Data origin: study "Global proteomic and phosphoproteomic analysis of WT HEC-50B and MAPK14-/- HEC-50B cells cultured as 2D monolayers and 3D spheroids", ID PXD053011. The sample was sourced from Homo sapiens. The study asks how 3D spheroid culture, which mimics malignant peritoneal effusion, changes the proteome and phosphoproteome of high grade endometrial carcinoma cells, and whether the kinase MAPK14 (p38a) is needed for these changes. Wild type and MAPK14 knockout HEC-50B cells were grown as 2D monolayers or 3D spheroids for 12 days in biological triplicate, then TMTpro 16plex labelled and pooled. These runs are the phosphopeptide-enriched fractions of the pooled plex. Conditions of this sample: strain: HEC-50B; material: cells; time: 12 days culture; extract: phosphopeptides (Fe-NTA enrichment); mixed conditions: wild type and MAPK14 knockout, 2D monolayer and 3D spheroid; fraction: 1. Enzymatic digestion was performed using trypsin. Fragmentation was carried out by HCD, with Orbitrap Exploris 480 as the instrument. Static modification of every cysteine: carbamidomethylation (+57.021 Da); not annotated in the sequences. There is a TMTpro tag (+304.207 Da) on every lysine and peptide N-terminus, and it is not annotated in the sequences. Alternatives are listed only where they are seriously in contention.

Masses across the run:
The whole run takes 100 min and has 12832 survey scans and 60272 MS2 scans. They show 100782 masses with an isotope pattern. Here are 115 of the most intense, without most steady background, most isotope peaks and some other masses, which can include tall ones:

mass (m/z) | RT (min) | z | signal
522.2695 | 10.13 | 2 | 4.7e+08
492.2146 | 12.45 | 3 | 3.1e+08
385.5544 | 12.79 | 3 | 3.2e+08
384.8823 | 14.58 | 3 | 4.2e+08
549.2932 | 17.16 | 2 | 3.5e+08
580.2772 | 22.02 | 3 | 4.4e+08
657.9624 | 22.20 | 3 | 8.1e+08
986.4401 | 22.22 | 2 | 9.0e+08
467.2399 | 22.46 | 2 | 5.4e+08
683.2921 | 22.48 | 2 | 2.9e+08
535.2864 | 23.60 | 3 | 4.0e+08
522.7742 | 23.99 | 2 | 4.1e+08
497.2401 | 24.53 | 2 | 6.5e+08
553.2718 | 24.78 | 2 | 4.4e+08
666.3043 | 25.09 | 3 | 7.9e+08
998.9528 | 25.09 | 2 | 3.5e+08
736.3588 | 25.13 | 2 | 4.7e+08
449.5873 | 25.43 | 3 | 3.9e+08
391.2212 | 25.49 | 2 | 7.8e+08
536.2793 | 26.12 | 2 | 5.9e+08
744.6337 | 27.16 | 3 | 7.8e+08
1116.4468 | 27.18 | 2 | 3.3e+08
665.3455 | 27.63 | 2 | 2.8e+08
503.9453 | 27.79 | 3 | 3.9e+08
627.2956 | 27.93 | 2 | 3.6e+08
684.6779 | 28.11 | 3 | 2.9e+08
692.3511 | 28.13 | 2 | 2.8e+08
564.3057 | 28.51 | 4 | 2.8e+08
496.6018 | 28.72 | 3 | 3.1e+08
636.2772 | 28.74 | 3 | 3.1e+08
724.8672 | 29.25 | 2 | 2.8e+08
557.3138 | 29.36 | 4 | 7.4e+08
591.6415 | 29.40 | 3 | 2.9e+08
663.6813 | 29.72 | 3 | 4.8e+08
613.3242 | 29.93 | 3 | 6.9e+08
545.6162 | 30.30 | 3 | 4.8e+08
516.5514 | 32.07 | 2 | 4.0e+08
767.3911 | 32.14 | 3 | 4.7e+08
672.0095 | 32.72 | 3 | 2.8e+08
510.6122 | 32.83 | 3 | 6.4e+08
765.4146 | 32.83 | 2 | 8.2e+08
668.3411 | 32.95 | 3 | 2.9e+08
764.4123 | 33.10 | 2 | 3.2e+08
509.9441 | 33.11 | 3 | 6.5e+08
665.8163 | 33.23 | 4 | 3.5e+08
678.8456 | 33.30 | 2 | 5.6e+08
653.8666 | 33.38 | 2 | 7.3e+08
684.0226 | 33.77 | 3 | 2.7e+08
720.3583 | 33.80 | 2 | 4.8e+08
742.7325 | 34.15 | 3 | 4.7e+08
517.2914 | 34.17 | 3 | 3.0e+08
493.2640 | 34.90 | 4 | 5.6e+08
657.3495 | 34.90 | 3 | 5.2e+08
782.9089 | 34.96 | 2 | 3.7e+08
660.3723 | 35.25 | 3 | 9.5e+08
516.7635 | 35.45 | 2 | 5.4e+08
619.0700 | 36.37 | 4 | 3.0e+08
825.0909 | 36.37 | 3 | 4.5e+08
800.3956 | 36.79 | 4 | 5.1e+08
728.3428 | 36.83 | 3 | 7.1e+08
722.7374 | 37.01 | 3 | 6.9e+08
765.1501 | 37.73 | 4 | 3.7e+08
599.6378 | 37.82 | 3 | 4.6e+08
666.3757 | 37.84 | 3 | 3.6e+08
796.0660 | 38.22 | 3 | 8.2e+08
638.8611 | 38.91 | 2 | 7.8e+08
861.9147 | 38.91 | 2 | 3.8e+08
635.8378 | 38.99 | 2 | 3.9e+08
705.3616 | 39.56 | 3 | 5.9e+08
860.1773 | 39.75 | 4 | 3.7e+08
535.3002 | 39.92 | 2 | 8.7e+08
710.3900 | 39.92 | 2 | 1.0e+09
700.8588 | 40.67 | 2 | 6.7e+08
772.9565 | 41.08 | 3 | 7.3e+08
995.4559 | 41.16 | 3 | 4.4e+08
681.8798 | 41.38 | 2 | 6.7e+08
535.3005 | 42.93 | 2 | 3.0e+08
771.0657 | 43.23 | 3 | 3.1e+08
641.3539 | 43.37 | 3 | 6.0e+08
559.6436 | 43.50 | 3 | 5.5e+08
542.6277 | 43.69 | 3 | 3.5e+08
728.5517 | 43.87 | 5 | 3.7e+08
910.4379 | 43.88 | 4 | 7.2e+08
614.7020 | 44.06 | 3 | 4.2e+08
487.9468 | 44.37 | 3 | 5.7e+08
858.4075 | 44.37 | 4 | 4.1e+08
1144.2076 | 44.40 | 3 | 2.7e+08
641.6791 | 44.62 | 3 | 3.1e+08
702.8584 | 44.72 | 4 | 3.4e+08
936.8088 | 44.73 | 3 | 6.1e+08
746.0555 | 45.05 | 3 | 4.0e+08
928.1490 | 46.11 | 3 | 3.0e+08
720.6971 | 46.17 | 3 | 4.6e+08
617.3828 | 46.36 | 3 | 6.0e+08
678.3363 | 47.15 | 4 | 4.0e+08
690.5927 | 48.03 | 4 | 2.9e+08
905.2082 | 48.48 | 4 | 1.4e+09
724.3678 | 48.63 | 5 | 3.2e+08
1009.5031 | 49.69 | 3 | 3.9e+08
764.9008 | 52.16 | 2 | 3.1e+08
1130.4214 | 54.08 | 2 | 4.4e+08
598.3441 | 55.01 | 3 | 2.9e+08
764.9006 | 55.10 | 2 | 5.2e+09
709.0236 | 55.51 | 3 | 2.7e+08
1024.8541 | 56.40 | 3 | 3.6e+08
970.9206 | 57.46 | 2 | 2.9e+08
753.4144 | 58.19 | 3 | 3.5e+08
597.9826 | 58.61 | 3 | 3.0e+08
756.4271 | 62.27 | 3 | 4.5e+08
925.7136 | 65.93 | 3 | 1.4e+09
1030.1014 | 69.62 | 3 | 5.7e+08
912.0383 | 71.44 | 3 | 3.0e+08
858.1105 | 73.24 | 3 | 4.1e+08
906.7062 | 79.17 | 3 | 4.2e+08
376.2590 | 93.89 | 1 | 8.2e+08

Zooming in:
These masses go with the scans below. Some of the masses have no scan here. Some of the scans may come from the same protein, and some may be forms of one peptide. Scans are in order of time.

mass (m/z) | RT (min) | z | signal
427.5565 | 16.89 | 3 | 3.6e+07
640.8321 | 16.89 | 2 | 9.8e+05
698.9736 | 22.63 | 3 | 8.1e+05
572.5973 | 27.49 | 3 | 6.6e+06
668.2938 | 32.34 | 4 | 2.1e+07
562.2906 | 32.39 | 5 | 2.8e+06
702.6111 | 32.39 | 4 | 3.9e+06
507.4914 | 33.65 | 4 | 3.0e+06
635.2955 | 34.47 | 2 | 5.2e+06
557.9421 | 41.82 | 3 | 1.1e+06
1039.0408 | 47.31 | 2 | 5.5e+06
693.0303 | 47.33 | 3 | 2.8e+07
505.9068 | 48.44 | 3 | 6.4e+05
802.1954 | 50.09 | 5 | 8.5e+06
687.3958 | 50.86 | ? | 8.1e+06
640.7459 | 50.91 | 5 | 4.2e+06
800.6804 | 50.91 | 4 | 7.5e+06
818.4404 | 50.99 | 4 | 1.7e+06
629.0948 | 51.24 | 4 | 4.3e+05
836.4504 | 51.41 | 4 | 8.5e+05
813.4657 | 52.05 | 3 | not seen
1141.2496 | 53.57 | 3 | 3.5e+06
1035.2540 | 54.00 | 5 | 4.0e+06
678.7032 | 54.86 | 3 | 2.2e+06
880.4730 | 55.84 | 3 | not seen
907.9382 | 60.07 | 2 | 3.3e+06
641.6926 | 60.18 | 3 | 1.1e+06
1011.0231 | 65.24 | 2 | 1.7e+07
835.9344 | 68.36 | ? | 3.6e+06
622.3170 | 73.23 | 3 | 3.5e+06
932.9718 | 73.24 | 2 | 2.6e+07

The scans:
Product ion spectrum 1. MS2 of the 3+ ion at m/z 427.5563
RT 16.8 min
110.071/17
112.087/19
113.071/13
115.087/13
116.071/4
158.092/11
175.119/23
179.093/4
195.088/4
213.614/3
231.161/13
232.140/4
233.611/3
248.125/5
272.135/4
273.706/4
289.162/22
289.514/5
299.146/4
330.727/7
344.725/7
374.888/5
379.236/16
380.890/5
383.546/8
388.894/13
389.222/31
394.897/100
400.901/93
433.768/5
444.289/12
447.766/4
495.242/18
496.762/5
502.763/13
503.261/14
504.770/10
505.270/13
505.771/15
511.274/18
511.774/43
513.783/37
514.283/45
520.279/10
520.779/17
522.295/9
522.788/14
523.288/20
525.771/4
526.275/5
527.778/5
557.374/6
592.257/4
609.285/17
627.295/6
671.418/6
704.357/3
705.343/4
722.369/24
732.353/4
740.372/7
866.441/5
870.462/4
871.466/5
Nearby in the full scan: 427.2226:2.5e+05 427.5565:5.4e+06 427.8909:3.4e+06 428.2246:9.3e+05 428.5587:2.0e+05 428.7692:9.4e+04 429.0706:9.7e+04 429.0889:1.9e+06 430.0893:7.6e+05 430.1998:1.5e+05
Marked peaks:
ion	m/z
immonium H	110.071
immonium R-NH3	112.087
y1-NH3	158.092
y1	175.119
y4++	213.614
b1++	231.161
y2	232.140
y5-H3PO4++	248.125
y3-NH3	272.135
y3	289.162
b3++	344.725
b4-H3PO4++	379.236
prec-H3PO4+++	394.897
b5-H3PO4++	447.766
y5-H3PO4	495.242
b2-NH3	557.374
y6-H3PO4	609.285
b3-NH3	671.418
y7-H3PO4	722.369
Likeliest peptide: RLNS(+79.97)HGGR
Certainty: very strong
Other candidates: -

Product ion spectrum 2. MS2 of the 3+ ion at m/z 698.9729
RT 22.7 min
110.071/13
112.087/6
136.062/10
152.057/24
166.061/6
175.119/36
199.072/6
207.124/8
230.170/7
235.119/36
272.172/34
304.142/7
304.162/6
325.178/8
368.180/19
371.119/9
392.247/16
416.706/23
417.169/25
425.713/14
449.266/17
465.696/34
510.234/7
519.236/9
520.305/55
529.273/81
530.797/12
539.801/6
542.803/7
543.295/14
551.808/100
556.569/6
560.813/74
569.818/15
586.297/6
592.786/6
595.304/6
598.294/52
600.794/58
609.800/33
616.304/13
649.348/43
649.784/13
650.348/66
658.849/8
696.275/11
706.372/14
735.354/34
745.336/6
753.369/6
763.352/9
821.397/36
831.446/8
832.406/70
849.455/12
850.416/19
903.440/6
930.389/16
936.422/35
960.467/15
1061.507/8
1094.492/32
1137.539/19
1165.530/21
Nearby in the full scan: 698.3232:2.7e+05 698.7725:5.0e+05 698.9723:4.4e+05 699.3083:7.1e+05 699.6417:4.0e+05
Marked peaks:
ion	m/z
immonium H	110.071
immonium R-NH3	112.087
y1	175.119
int. PH-CO	207.124
int. PH	235.119
y2	304.162
y6-H3PO4++	368.180
b1	392.247
y7-H3PO4++	416.706
y6++	417.169
b2	449.266
y7++	465.696
b3	520.305
y4	529.273
y5-H3PO4	598.294
b4	649.348
y5	696.275
b5	706.372
y6-H3PO4	735.354
b6	821.397
y7-H3PO4	832.406
y8-H3PO4	903.440
y7	930.389
b7	936.422
y9-H3PO4	960.467
y10-H3PO4	1061.507
b9	1094.492
a10	1137.539
b10	1165.530
Likeliest peptide: SGAEGDDTGAPHS(+79.97)PQER
Certainty: very strong
Other candidates: -

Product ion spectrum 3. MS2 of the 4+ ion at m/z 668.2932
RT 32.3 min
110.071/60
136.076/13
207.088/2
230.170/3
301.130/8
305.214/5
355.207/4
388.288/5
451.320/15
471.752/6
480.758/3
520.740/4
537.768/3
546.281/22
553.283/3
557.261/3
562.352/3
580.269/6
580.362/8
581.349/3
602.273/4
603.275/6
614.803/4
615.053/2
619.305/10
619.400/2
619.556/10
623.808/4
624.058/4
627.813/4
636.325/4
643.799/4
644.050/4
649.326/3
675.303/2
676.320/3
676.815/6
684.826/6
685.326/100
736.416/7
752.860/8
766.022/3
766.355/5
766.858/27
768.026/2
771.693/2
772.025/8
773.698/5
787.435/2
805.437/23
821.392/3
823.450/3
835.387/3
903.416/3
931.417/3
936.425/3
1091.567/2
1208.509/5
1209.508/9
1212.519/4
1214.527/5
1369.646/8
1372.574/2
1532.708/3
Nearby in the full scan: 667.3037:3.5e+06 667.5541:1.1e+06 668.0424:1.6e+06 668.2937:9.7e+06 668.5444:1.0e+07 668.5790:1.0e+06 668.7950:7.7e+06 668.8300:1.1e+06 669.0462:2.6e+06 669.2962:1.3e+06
Marked peaks:
ion	m/z
immonium H	110.071
immonium Y	136.076
int. YH	301.130
tag ion	305.214
b3-NH3++	355.207
y1	451.320
y6-H3PO4++	520.740
b6-NH3++	537.768
b6++	546.281
b10+++	557.261
y2-H2O	562.352
y2	580.362
b2-NH3	581.349
y7-H3PO4++	602.273
b7-NH3++	619.305
b7++	627.813
prec-H3PO4++++	643.799
prec-H3PO4++++ isotope	644.050
b8-H2O++	676.320
b8-NH3++	676.815
b8++	685.326
y4-H3PO4	736.416
b9++	766.858
b10++	835.387
y5-H3PO4	903.416
b8	1369.646
b9	1532.708
Likeliest peptide: RHQYSDYDYHS(+79.97)SS(+79.97)EK
Certainty: moderate
Other candidates: RHQYSDYDYHS(+79.97)S(+79.97)SEK - very weak
Too few site-determining ions to place the modification firmly.

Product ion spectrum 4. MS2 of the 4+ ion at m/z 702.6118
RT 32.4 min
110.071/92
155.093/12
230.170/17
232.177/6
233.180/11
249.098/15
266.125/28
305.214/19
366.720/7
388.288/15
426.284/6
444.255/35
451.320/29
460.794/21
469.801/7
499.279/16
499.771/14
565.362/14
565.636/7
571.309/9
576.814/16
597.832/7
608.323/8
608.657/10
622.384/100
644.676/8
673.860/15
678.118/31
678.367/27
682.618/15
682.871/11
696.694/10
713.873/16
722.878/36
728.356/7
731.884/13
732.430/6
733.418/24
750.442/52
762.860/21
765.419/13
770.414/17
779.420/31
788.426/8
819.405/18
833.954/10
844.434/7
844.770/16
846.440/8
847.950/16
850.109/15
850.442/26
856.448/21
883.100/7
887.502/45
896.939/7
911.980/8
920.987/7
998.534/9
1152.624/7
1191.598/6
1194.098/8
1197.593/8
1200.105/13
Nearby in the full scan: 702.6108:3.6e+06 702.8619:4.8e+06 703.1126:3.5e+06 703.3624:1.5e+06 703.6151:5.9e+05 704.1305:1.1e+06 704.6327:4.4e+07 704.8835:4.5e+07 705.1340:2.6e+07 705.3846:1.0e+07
Marked peaks:
ion	m/z
immonium H	110.071
int. HQ	266.125
tag ion	305.214
b2++	426.284
y5++	444.255
y1	451.320
b3-H3PO4++	460.794
y6-NH3++	499.771
y2	565.362
y7++	576.814
b6-H3PO4++	597.832
y3	622.384
prec-H3PO4++++	678.118
prec-H3PO4++++ isotope	678.367
b8-H3PO4++	722.878
b7++	728.356
y4-H2O	732.430
y4-NH3	733.418
y4	750.442
b8-H2O++	762.860
b9-H3PO4++	779.420
b9-H2O++	819.405
b10-H3PO4++	847.950
y5	887.502
b10++	896.939
b11-H3PO4++	911.980
y6-NH3	998.534
y7	1152.624
Likeliest peptide: KNS(+79.97)GCGYSIHQHQGNK
Certainty: strong
Other candidates: -

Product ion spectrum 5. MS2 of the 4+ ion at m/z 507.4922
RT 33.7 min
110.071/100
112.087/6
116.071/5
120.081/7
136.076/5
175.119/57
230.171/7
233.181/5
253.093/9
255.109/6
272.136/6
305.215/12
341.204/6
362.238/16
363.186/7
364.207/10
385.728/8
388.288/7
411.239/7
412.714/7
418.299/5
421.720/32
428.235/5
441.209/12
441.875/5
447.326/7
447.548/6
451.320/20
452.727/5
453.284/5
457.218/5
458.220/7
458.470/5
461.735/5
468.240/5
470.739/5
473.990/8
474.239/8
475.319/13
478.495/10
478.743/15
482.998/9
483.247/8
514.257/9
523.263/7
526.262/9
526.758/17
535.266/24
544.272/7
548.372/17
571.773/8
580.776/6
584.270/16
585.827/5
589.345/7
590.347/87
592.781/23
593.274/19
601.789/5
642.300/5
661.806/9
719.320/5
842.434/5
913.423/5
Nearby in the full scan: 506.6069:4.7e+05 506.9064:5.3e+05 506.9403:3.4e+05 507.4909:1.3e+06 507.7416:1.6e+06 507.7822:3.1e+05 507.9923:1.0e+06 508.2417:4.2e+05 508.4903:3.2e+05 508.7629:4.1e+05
Marked peaks:
ion	m/z
immonium H	110.071
immonium R-NH3	112.087
immonium F	120.081
y1	175.119
int. DH	253.093
y2-H2O	272.136
tag ion	305.215
b1	362.238
b4++	364.207
b5-H2O++	412.714
b5++	421.720
y3-H2O	428.235
a2	447.326
y8-H3PO4++	470.739
b2	475.319
prec-H3PO4++++	482.998
prec-H3PO4++++ isotope	483.247
y9-H3PO4++	544.272
b3	590.347
y10-H3PO4++	601.789
b5	842.434
Likeliest peptide: GLDHDFGPS(+79.97)RDRDR
Certainty: very strong
Other candidates: -

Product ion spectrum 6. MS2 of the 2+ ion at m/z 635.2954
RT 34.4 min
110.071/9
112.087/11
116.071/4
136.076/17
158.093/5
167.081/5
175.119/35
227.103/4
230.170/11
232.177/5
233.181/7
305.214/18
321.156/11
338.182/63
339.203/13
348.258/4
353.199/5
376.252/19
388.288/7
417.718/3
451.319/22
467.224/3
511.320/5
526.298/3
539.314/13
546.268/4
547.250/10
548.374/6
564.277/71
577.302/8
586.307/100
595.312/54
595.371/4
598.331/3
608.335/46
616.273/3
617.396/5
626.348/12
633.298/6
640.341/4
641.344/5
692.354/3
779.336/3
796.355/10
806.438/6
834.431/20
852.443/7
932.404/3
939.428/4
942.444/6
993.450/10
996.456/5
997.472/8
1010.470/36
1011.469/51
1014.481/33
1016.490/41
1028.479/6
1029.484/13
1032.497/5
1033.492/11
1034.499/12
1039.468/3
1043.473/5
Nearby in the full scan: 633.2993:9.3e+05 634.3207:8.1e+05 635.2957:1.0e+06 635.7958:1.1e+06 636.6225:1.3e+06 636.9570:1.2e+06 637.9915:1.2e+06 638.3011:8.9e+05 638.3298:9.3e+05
Marked peaks:
ion	m/z
immonium R-NH3	112.087
immonium Y	136.076
y1-NH3	158.093
y1	175.119
int. PE	227.103
tag ion	305.214
y2-NH3	321.156
y2	338.182
a1	348.258
b1	376.252
y3	467.224
a2	511.320
b2	539.314
y4-H2O	546.268
y4-NH3	547.250
y4	564.277
prec-H3PO4++	586.307
b3-H3PO4	608.335
y5-H3PO4	633.298
y6-H3PO4	796.355
b5-H3PO4	834.431
b5	932.404
Likeliest peptide: AYS(+79.97)PEYR
Certainty: very strong
Other candidates: -

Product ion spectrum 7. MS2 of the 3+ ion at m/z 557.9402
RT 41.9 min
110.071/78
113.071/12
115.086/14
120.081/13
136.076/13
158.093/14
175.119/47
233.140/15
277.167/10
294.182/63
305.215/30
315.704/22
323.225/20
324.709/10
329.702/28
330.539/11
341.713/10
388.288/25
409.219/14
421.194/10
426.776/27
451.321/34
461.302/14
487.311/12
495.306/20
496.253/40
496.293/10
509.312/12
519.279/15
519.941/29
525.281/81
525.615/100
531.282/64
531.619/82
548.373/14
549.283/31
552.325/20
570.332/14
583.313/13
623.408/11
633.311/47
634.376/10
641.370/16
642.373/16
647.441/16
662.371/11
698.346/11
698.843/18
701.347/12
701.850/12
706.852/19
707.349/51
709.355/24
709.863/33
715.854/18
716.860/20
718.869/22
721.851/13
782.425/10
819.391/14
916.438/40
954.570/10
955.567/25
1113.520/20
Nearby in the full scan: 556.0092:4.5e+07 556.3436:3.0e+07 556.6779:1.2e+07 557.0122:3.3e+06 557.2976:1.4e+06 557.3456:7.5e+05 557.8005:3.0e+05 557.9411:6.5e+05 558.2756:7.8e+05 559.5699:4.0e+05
Marked peaks:
ion	m/z
immonium H	110.071
immonium F	120.081
y1-NH3	158.093
y1	175.119
b3-H3PO4++	294.182
tag ion	305.215
b4-H3PO4++	329.702
y3	409.219
y4	496.253
prec-H3PO4+++	525.281
prec-H3PO4+++ isotope	525.615
b8-H3PO4++	583.313
y5	633.311
y6	819.391
y7	916.438
y10-H3PO4	1113.520
Likeliest peptide: RGS(+79.97)APWHSFSR
Certainty: very strong
Other candidates: -

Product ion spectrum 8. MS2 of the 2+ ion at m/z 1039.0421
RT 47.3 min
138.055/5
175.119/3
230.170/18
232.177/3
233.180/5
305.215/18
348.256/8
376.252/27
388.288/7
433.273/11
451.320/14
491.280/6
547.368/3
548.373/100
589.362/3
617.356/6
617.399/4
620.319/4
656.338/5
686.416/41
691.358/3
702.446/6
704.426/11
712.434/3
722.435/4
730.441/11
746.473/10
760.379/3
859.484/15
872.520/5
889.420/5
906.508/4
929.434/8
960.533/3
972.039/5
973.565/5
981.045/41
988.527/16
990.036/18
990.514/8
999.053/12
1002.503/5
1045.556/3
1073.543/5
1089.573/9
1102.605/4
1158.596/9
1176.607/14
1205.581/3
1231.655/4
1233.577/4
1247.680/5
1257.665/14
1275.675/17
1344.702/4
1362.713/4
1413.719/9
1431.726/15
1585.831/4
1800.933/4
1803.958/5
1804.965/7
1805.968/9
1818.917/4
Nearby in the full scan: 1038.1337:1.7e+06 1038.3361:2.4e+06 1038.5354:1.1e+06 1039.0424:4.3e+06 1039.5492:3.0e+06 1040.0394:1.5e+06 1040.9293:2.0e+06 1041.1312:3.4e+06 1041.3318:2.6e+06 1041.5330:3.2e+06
Marked peaks:
ion	m/z
tag ion	305.215
a1	348.256
b1	376.252
b2	433.273
y1	451.320
y2	548.373
a4	589.362
b4	617.356
y3-H3PO4	617.399
a5	702.446
y4-H3PO4	704.426
b5-H2O	712.434
b5	730.441
b6	859.484
a7	960.533
b7	988.527
b8	1089.573
b9-H2O	1158.596
b9	1176.607
a10	1247.680
b10-H2O	1257.665
b10	1275.675
b11-H2O	1344.702
b11	1362.713
b12-H3PO4	1431.726
Likeliest peptide: AGPSLEETSVSS(+79.97)PK
Certainty: very strong
Other candidates: -

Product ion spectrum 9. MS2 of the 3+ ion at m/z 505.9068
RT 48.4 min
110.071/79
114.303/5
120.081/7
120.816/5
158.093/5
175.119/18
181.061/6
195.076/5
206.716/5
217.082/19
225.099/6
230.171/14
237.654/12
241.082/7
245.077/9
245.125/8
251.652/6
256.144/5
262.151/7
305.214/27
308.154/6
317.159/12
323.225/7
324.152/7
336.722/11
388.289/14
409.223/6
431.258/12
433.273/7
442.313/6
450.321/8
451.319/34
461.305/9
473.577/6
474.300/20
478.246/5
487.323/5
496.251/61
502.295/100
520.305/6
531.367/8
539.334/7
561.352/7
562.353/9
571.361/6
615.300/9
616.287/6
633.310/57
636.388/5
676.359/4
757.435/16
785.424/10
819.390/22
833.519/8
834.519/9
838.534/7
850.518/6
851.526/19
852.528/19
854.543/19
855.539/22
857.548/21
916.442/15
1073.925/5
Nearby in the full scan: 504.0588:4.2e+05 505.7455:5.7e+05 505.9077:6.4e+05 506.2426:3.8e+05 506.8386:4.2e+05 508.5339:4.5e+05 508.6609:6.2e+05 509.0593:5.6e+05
Relative to scan 7, the neutral mass is about 156.10 Da lighter. Shared peaks include scan 7's y1, y3, y4, y5, y6 and y7.
Marked peaks:
ion	m/z
immonium H	110.071
immonium F	120.081
y1-NH3	158.093
y1	175.119
int. HS	225.099
y2-NH3	245.125
y2	262.151
tag ion	305.214
y5-H2O++	308.154
y5++	317.159
y3	409.223
b2-H3PO4	431.258
y4-H2O	478.246
y4	496.251
b3-H3PO4	502.295
y5-H2O	615.300
y5-NH3	616.287
y5	633.310
b5-H3PO4	785.424
y6	819.390
y7	916.442
Likeliest peptide: GS(+79.97)APWHSFSR
Certainty: very strong
Other candidates: -

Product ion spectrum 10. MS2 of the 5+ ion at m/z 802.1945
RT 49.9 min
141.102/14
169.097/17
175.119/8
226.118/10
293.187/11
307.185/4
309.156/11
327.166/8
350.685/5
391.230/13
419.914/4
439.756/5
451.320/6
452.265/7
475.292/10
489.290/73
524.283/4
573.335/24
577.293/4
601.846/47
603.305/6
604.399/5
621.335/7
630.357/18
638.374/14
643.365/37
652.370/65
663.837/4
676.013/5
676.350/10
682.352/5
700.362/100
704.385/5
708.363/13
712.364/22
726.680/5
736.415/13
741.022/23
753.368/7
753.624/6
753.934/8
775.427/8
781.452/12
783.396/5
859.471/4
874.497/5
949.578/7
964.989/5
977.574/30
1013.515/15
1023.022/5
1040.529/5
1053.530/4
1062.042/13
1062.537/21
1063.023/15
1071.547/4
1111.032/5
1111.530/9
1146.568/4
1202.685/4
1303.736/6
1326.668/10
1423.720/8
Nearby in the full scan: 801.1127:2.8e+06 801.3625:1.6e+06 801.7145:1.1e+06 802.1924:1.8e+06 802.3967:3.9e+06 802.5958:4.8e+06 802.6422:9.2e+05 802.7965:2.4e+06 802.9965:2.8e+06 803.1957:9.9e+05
Marked peaks: no assignments
Likeliest peptide: no confident match

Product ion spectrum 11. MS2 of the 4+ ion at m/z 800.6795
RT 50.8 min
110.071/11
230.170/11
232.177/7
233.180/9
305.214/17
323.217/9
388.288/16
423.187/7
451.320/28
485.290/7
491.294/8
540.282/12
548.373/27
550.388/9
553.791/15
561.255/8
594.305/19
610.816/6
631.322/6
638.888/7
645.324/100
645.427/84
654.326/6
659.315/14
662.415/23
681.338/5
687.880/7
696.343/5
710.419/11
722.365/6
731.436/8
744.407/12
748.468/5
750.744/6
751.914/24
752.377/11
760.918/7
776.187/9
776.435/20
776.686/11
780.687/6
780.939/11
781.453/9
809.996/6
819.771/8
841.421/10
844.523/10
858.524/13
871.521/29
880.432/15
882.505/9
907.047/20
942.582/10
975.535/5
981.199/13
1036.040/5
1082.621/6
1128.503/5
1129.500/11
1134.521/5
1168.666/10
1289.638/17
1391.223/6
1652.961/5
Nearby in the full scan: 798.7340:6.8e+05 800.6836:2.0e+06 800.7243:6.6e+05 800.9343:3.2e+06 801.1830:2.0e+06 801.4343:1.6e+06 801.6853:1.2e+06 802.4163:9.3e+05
Marked peaks:
ion	m/z
tag ion	305.214
y3++	323.217
y1	451.320
y2	548.373
b7++	553.791
b3	594.305
b8++	610.816
b9-H3PO4++	645.324
y3	645.427
b4	722.365
int. PAFK	748.468
prec-H3PO4++++	776.187
prec-H3PO4++++ isotope	776.435
prec-H3PO4++++ 2nd isotope	776.686
y9++	809.996
y10++	858.524
y5	871.521
y11++	907.047
b9-H3PO4	1289.638
Likeliest peptide: SSDQLRDNS(+79.97)PPPAFKPEPPK
Certainty: very strong
Other candidates: -

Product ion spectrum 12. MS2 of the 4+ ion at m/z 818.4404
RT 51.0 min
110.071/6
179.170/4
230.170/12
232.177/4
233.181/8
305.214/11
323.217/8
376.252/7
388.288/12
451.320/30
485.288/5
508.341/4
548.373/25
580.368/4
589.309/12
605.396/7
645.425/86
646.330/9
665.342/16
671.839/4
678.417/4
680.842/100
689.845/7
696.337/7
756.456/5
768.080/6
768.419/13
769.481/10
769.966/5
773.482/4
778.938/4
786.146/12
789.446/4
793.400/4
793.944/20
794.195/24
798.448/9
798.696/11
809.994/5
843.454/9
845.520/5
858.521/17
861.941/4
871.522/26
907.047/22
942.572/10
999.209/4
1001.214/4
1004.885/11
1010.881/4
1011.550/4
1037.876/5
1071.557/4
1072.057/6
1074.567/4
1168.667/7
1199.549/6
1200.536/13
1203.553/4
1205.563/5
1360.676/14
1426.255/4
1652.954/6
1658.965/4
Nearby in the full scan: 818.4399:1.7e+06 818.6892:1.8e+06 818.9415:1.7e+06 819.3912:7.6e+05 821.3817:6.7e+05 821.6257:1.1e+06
Against scan 11, the neutral mass is about 71.04 Da heavier. The peaks in common include scan 11's y1, y2, y3, y3++, y5, y9++, y10++ and y11++. Shifted by that mass, divided by the ion's charge: scan 11's b3 to 665.342 (b4 here), b4 to 793.400 (b5 here), b7++ to 589.309 (b8++ here), b8++ to 646.330 (b9++ here).
Marked peaks:
ion	m/z
tag ion	305.214
y3++	323.217
b1	376.252
y1	451.320
y2	548.373
b8++	589.309
y3	645.425
b9++	646.330
b4	665.342
b10-H3PO4++	680.842
y4-H2O	756.456
b5	793.400
prec-H3PO4++++	793.944
prec-H3PO4++++ isotope	794.195
y9++	809.994
int. PPAFK	845.520
y10++	858.521
b14-H3PO4++	861.941
y5	871.522
y11++	907.047
int. PPPAFK	942.572
b10-H3PO4	1360.676
Likeliest peptide: ASSDQLRDNS(+79.97)PPPAFKPEPPK
Certainty: very strong
Other candidates: -

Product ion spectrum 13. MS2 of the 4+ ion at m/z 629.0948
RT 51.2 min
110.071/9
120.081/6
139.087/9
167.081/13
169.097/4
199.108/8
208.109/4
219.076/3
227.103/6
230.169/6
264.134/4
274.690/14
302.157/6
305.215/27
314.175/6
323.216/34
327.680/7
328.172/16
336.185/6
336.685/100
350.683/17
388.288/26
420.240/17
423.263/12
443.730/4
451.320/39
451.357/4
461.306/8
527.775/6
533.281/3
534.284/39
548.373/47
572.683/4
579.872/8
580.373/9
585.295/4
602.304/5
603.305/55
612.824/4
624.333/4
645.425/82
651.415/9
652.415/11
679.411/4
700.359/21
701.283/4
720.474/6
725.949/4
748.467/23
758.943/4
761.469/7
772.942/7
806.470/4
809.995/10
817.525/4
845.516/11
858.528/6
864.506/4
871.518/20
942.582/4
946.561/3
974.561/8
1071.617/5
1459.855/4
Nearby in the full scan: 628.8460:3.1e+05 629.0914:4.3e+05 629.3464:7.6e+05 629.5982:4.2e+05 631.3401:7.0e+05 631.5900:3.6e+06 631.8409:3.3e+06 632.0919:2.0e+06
Compared with scan 11, this peptide measures about 686.34 Da lighter. Shared peaks include that scan's y1, y2, y3, y3++, y5, y9++ and y10++.
Marked peaks:
ion	m/z
immonium F	120.081
int. PA	169.097
int. PE-CO	199.108
int. PE	227.103
y2++	274.690
tag ion	305.215
y3++	323.216
b1	420.240
y1	451.320
b2	534.284
y2	548.373
y10+++	572.683
b3-H3PO4	603.305
y3	645.425
int. AFK	651.415
y6++	652.415
b4-H3PO4	700.359
b3	701.283
y7++	725.949
int. PAFK	748.467
y8++	761.469
b9-H3PO4++	772.942
int. FKPE	806.470
y9++	809.995
int. PPAFK	845.516
y10++	858.528
y5	871.518
int. PAFKPE	974.561
Likeliest peptide: DNS(+79.97)PPPAFKPEPPK
Certainty: very strong
Other candidates: -

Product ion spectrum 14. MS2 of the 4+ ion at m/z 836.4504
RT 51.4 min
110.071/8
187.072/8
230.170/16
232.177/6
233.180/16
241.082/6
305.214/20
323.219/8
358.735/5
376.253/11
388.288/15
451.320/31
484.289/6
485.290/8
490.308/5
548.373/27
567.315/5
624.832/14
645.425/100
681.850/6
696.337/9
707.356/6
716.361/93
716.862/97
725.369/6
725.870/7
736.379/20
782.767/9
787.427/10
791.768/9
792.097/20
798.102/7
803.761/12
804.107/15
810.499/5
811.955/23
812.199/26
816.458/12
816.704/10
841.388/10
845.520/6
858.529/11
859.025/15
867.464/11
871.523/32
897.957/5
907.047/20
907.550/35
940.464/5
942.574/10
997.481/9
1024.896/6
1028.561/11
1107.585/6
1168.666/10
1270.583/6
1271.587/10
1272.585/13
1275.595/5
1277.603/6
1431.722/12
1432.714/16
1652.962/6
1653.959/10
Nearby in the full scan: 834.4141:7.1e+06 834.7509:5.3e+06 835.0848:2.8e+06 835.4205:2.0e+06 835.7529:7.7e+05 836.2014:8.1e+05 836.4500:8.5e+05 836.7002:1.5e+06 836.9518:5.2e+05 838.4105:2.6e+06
Marked peaks:
ion	m/z
tag ion	305.214
y3++	323.219
b1	376.253
y1	451.320
y2	548.373
b8++	567.315
b9++	624.832
y3	645.425
b10++	681.850
b11-H3PO4++	716.361
b11-H3PO4++ isotope	716.862
b5	736.379
int. PPAFK	845.520
y10++	858.529
y10++ isotope	859.025
y5	871.523
y11++	907.047
y11++ isotope	907.550
int. PPPAFK	942.574
b11-H3PO4	1431.722
b11-H3PO4 isotope	1432.714
Likeliest peptide: AASSDQLRDNS(+79.97)PPPAFKPEPPK as its M+1 isotope
Certainty: very strong
Other candidates: -

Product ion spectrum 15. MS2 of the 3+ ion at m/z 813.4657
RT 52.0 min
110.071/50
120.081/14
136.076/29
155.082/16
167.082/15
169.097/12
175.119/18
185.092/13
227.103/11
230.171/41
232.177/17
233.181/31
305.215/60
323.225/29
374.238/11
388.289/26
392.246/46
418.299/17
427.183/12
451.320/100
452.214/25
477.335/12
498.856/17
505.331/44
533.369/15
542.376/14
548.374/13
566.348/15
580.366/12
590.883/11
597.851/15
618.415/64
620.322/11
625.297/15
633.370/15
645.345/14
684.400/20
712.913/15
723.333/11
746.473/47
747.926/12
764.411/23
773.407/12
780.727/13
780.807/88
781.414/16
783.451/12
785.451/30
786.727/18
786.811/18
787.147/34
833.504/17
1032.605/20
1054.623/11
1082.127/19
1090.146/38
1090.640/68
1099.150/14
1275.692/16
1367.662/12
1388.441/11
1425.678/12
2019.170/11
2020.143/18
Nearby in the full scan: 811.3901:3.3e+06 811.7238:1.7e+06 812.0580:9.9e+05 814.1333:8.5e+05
Marked peaks:
ion	m/z
tag ion	305.215
b1	392.246
y1	451.320
a2	477.335
y3++	498.856
b2	505.331
y4-H3PO4++	533.369
y5-H3PO4++	590.883
b3	618.415
b4	746.473
prec-H3PO4+++	780.807
b5	833.504
b7	1032.605
b9	1275.692
Likeliest peptide: SIIQSAQQDS(+79.97)IKK
Certainty: very strong
Other candidates: -

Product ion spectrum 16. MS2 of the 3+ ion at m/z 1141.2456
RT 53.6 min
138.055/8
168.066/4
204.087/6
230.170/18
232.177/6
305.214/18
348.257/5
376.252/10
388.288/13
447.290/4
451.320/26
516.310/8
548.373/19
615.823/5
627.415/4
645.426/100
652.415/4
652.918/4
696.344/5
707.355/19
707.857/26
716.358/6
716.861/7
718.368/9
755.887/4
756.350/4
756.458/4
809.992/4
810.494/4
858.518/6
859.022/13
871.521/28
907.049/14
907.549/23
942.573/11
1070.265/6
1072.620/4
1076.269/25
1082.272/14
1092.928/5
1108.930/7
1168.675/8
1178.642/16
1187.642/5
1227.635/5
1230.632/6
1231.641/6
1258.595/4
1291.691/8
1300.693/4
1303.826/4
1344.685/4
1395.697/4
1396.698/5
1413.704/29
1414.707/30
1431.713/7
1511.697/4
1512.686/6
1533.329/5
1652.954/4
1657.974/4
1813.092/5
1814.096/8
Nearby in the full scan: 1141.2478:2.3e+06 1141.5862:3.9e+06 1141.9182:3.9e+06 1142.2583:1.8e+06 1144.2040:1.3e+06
Compared with scan 12, the neutral mass is about 150.98 Da heavier. Shared peaks include scan 12's b1, y1, y2, y3, y5, y9++, y10++ and y11++.
Marked peaks:
ion	m/z
tag ion	305.214
a1	348.257
b1	376.252
b2	447.290
y1	451.320
b3-H3PO4	516.310
y2	548.373
b9-H3PO4++	615.823
y3-H2O	627.415
y3	645.426
y6++	652.415
y6++ isotope	652.918
b5-H3PO4	718.368
b11-H3PO4++	756.350
y4-H2O	756.458
y9++	809.992
y9++ isotope	810.494
y10++	858.518
y10++ isotope	859.022
y5	871.521
y11++	907.049
y11++ isotope	907.549
int. PPPAFK	942.573
b9-H3PO4	1230.632
b9-H3PO4 isotope	1231.641
y6	1303.826
b10-H3PO4	1344.685
y11	1813.092
y11 isotope	1814.096
Likeliest peptide: AAS(+79.97)SDQLRDNS(+79.97)PPPAFKPEPPK
Certainty: moderate
Other candidates: AASS(+79.97)DQLRDNS(+79.97)PPPAFKPEPPK - very weak
Too few site-determining ions to place the modification firmly.

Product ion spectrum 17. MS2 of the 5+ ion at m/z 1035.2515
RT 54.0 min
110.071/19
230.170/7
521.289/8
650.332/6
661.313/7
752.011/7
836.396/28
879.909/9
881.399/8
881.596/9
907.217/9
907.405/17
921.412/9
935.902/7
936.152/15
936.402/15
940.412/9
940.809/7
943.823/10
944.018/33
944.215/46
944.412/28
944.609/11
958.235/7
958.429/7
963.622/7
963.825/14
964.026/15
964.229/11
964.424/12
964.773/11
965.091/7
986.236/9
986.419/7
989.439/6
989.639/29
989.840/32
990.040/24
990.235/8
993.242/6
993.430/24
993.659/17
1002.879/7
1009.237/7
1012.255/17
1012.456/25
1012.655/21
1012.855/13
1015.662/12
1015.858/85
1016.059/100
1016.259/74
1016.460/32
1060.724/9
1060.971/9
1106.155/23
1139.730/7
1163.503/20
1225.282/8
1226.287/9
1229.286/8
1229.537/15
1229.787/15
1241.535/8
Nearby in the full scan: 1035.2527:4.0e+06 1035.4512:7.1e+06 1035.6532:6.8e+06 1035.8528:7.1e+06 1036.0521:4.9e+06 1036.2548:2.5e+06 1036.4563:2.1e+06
Marked peaks:
ion	m/z
immonium H	110.071
b2	521.289
b3	650.332
b9++	661.313
b17+++	752.011
b5	836.396
y13-H3PO4++	879.909
b22+++	921.412
y14++	986.419
prec-H3PO4^5	1015.662
b26+++	1106.155
b28+++	1163.503
Likeliest peptide: TDEADAEERGPEENYSRPEAPNEFYDGDHDNDKES(+79.97)DVEI
Certainty: weak
Other candidates: TDEADAEERGPEENYSRPEAPNEFY(+79.97)DGDHDNDKESDVEI - very weak; TDEADAEERGPEENY(+79.97)SRPEAPNEFYDGDHDNDKESDVEI - very weak; TDEADAEERGPEENYS(+79.97)RPEAPNEFYDGDHDNDKESDVEI - very weak
Too few site-determining ions to place the modification firmly.

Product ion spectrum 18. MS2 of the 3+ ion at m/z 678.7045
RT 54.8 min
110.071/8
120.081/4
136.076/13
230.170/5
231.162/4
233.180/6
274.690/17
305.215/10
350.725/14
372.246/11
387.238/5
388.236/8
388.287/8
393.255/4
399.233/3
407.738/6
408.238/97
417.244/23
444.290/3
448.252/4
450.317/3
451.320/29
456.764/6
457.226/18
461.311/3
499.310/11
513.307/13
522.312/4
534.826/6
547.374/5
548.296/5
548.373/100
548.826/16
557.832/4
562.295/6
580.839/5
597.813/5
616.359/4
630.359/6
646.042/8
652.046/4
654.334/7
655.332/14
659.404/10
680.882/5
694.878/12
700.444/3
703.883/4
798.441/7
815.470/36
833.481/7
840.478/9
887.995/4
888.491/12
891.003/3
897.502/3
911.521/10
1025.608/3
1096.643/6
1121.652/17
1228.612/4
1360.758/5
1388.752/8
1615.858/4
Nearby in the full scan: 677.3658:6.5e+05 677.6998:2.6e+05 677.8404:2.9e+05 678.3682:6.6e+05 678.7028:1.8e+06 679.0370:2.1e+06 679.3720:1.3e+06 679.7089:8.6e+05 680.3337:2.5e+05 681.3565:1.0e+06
Marked peaks:
ion	m/z
immonium Y	136.076
b1++	231.162
y2++	274.690
tag ion	305.215
b4-H3PO4++	350.725
b5-H3PO4++	408.238
y1	451.320
b6-H3PO4++	456.764
b5++	457.226
b1	461.311
b7-H3PO4++	513.307
y2	548.373
b8-H3PO4++	548.826
b7++	562.295
b8++	597.813
b9-H3PO4++	630.359
prec-H3PO4+++	646.042
y3-H2O	659.404
b10-H3PO4++	694.878
b4-H3PO4	700.444
b5-H3PO4	815.470
y4	840.478
y5	911.521
b7-H3PO4	1025.608
b8-H3PO4	1096.643
y7	1121.652
b10-H3PO4	1388.752
Likeliest peptide: RIGS(+79.97)DPLAYEPK
Certainty: very strong
Other candidates: -

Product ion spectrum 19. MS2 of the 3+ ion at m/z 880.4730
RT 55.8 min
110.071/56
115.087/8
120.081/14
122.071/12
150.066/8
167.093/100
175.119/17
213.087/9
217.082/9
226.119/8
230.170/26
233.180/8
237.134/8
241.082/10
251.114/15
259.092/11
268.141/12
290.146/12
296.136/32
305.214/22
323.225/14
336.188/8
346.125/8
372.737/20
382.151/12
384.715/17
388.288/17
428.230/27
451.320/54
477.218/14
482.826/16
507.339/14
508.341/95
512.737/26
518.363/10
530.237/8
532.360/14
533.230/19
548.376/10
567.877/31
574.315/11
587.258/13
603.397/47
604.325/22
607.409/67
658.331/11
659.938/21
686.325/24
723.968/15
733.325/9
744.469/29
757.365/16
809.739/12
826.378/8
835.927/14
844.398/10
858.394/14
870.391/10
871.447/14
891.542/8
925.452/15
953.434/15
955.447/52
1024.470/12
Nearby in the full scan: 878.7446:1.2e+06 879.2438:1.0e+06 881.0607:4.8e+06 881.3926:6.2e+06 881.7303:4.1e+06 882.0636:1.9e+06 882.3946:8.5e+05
Marked peaks:
ion	m/z
y1	175.119
y2	290.146
tag ion	305.214
b3++	482.826
y9-H3PO4++	512.737
b4++	532.360
y4	533.230
b5++	567.877
b6++	603.397
b7++	659.938
b8++	723.968
y7	858.394
y8	955.447
y9-H3PO4	1024.470
Likeliest peptide: KVQVAALQAS(+79.97)PPLDQDDR
Certainty: very strong
Other candidates: -

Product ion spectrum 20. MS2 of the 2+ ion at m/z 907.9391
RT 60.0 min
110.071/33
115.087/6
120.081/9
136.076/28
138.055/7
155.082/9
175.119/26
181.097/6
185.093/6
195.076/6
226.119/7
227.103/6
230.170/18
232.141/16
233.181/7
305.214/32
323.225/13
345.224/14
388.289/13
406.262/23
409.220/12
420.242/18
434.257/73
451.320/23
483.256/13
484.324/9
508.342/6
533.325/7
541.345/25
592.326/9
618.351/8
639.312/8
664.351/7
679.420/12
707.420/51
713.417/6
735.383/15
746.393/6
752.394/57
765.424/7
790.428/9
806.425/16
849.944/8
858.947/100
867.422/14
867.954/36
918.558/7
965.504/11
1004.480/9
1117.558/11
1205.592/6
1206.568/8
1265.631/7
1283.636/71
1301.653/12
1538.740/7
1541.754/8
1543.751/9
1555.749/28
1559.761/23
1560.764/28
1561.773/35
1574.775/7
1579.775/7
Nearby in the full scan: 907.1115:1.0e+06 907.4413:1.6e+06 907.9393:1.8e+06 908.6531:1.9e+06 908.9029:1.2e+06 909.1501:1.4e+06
Marked peaks:
ion	m/z
immonium H	110.071
immonium F	120.081
y1	175.119
tag ion	305.214
a1	406.262
y3	409.220
b1	434.257
b6-H3PO4++	483.256
y5	639.312
b4-H3PO4	713.417
y6	752.394
prec-H3PO4++	858.947
y7	867.422
b6-H3PO4	965.504
y8	1004.480
y9	1117.558
y11-H3PO4	1283.636
Likeliest peptide: EPS(+79.97)LHDLTEFSR
Certainty: very strong
Other candidates: -

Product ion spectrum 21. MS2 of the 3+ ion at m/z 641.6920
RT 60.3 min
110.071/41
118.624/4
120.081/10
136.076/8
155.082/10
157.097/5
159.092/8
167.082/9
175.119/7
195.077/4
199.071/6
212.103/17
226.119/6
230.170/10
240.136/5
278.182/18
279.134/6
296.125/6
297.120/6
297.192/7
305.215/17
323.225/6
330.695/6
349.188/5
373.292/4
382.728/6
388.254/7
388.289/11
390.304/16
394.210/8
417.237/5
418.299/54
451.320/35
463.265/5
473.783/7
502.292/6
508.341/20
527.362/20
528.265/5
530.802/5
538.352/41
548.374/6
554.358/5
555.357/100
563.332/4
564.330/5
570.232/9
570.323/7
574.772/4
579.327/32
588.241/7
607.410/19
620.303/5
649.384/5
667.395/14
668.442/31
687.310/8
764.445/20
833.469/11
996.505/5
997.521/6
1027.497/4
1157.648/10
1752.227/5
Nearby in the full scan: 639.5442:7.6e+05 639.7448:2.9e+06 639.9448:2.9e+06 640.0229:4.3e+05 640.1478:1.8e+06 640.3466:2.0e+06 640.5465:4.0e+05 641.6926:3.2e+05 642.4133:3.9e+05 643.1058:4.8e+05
Marked peaks:
ion	m/z
immonium H	110.071
int. PG	155.082
int. PGG	212.103
b2++	278.182
tag ion	305.215
y4++	382.728
a1	390.304
y5-H3PO4++	417.237
b1	418.299
y1	451.320
y6-H3PO4++	473.783
y7-H3PO4++	502.292
a2	527.362
y8-H3PO4++	530.802
y2	538.352
b2	555.357
y9-H3PO4++	579.327
y3-H2O	649.384
y3	667.395
b3	668.442
y4	764.445
y5-H3PO4	833.469
y6-NH3	1027.497
y9-H3PO4	1157.648
Likeliest peptide: IHIPGGLS(+79.97)PESK
Certainty: very strong
Other candidates: -

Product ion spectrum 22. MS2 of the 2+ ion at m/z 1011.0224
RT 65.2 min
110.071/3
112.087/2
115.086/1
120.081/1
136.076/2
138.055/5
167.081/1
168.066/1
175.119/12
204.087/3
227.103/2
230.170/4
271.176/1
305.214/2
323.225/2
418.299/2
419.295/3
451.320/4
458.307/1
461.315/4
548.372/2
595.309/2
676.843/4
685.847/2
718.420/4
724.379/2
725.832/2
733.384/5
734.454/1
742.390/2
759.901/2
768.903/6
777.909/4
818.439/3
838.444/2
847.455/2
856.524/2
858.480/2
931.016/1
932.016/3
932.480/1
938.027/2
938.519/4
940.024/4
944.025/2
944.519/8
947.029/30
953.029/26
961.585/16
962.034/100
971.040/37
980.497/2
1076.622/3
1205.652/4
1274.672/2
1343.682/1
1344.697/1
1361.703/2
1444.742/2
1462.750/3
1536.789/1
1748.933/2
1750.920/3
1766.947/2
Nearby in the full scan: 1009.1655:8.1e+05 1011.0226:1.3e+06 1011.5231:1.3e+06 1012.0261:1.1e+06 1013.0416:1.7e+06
Marked peaks:
ion	m/z
immonium R-NH3	112.087
immonium Y	136.076
y1	175.119
y2-NH3	271.176
tag ion	305.214
y4	458.307
b1	461.315
b8-H3PO4++	595.309
b9-H3PO4++	676.843
b4-H3PO4	718.420
b9++	725.832
b10-H3PO4++	733.384
y6	734.454
b11-H3PO4++	768.903
b12-H3PO4++	818.439
b5-H3PO4	847.455
y8	961.585
prec-H3PO4++	962.034
y10	1205.652
y11-H3PO4	1274.672
y12-H3PO4	1361.703
y13-H3PO4	1462.750
b11-H3PO4	1536.789
b13-H3PO4	1748.933
Likeliest peptide: RTSS(+79.97)EDNLYLAVLR
Certainty: moderate
Other candidates: RTS(+79.97)SEDNLYLAVLR - very weak
Too few site-determining ions to place the modification firmly.

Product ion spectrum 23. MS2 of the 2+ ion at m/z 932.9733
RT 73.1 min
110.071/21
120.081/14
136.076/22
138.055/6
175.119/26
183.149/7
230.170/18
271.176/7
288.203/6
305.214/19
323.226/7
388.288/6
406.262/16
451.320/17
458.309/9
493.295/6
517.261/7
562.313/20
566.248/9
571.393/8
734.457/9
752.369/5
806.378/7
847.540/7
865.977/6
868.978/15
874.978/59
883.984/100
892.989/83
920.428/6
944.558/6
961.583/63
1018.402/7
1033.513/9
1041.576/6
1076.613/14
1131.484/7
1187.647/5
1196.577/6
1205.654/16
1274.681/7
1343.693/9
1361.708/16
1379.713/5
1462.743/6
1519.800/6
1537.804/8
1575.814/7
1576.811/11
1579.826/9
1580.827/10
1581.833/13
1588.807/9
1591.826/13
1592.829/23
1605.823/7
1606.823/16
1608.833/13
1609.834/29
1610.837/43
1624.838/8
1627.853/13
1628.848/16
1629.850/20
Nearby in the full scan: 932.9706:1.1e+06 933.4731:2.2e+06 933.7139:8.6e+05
Marked peaks:
ion	m/z
immonium Y	136.076
y1	175.119
y2-NH3	271.176
y2	288.203
tag ion	305.214
b1	406.262
y4	458.309
b2	493.295
b3-H3PO4	562.313
y5	571.393
y6	734.457
b5-H3PO4	806.378
y7	847.540
prec-H3PO4++	883.984
b6-H3PO4	920.428
y8-NH3	944.558
y8	961.583
b6	1018.402
b7-H3PO4	1033.513
y9	1076.613
b7	1131.484
y10-H2O	1187.647
b8-H3PO4	1196.577
y10	1205.654
y11-H3PO4	1274.681
y12-H3PO4	1361.708
Likeliest peptide: TSS(+79.97)EDNLYLAVLR
Certainty: very strong
Other candidates: -

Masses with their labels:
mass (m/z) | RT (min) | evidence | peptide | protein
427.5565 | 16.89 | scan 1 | RLNS(+79.97)HGGR | TJP2
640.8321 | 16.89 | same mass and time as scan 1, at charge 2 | RLNS(+79.97)HGGR | TJP2
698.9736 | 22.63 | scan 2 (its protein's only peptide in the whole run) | SGAEGDDTGAPHS(+79.97)PQER | HEATR6 (rests on one peptide)
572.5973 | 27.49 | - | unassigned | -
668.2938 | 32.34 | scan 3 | RHQYSDYDYHS(+79.97)SS(+79.97)EK (site uncertain) | TJP2
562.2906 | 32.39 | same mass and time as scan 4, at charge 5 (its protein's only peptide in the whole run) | KNS(+79.97)GCGYSIHQHQGNK | ASAP3 (rests on one peptide)
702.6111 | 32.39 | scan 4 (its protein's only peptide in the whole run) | KNS(+79.97)GCGYSIHQHQGNK | ASAP3 (rests on one peptide)
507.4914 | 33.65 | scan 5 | GLDHDFGPS(+79.97)RDRDR | TJP2
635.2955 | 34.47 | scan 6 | AYS(+79.97)PEYR | TJP2
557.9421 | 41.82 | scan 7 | RGS(+79.97)APWHSFSR | CRYBG3
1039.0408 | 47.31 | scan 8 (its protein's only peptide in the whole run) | AGPSLEETSVSS(+79.97)PK | HEATR6 (rests on one peptide)
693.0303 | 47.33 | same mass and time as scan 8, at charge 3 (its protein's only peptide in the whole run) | AGPSLEETSVSS(+79.97)PK | HEATR6 (rests on one peptide)
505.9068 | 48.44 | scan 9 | GS(+79.97)APWHSFSR | CRYBG3
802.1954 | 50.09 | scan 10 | unassigned | -
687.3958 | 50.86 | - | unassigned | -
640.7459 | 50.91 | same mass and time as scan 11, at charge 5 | SSDQLRDNS(+79.97)PPPAFKPEPPK | TJP2
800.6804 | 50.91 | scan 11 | SSDQLRDNS(+79.97)PPPAFKPEPPK | TJP2
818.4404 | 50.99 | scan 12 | ASSDQLRDNS(+79.97)PPPAFKPEPPK | TJP2
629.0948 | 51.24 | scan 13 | DNS(+79.97)PPPAFKPEPPK | TJP2
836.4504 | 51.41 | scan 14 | AASSDQLRDNS(+79.97)PPPAFKPEPPK as its M+1 isotope | TJP2
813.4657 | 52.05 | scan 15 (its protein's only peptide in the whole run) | SIIQSAQQDS(+79.97)IKK | GCN1 (rests on one peptide)
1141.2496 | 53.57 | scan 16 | AAS(+79.97)SDQLRDNS(+79.97)PPPAFKPEPPK (site uncertain) | TJP2
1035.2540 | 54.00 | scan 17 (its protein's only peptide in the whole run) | TDEADAEERGPEENYSRPEAPNEFYDGDHDNDKES(+79.97)DVEI (site uncertain) | HDAC3 (rests on one peptide)
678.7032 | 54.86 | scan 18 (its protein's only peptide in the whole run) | RIGS(+79.97)DPLAYEPK | SLC9A1 (rests on one peptide)
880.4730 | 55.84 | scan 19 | KVQVAALQAS(+79.97)PPLDQDDR | TJP2
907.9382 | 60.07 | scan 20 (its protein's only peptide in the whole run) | EPS(+79.97)LHDLTEFSR | FGF13 (rests on one peptide)
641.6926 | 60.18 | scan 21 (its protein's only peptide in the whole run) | IHIPGGLS(+79.97)PESK | EEFSEC (rests on one peptide)
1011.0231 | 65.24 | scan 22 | RTSS(+79.97)EDNLYLAVLR (site uncertain) | PLEC
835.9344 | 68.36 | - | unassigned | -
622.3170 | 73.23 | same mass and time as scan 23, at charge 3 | TSS(+79.97)EDNLYLAVLR | PLEC
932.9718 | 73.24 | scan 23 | TSS(+79.97)EDNLYLAVLR | PLEC

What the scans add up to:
- Scans 1, 3, 5, 6, 11, 12, 13, 14, 16 and 19: 9 peptides of Tight junction protein 2 (TJP2, Q9UDY2). These scans cover residues 121-138, 160-167, 224-237, 264-270, 420-434 and 976-997 of its 1190 residues.
- Scans 2 and 8: 2 peptides of HEAT repeat-containing protein 6 (HEATR6, Q6AI08). These scans cover residues 632-645 and 1112-1128 of its 1181 residues.
- Scans 7 and 9: 2 peptides of Very large A-kinase anchor protein (CRYBG3, Q68DQ2). These scans cover residues 7-17 of its 2970 residues.
- Scans 22 and 23: 2 peptides of Isoform 4 of Plectin (PLEC, Q15149-4). These scans cover residues 18-31 of its 4547 residues.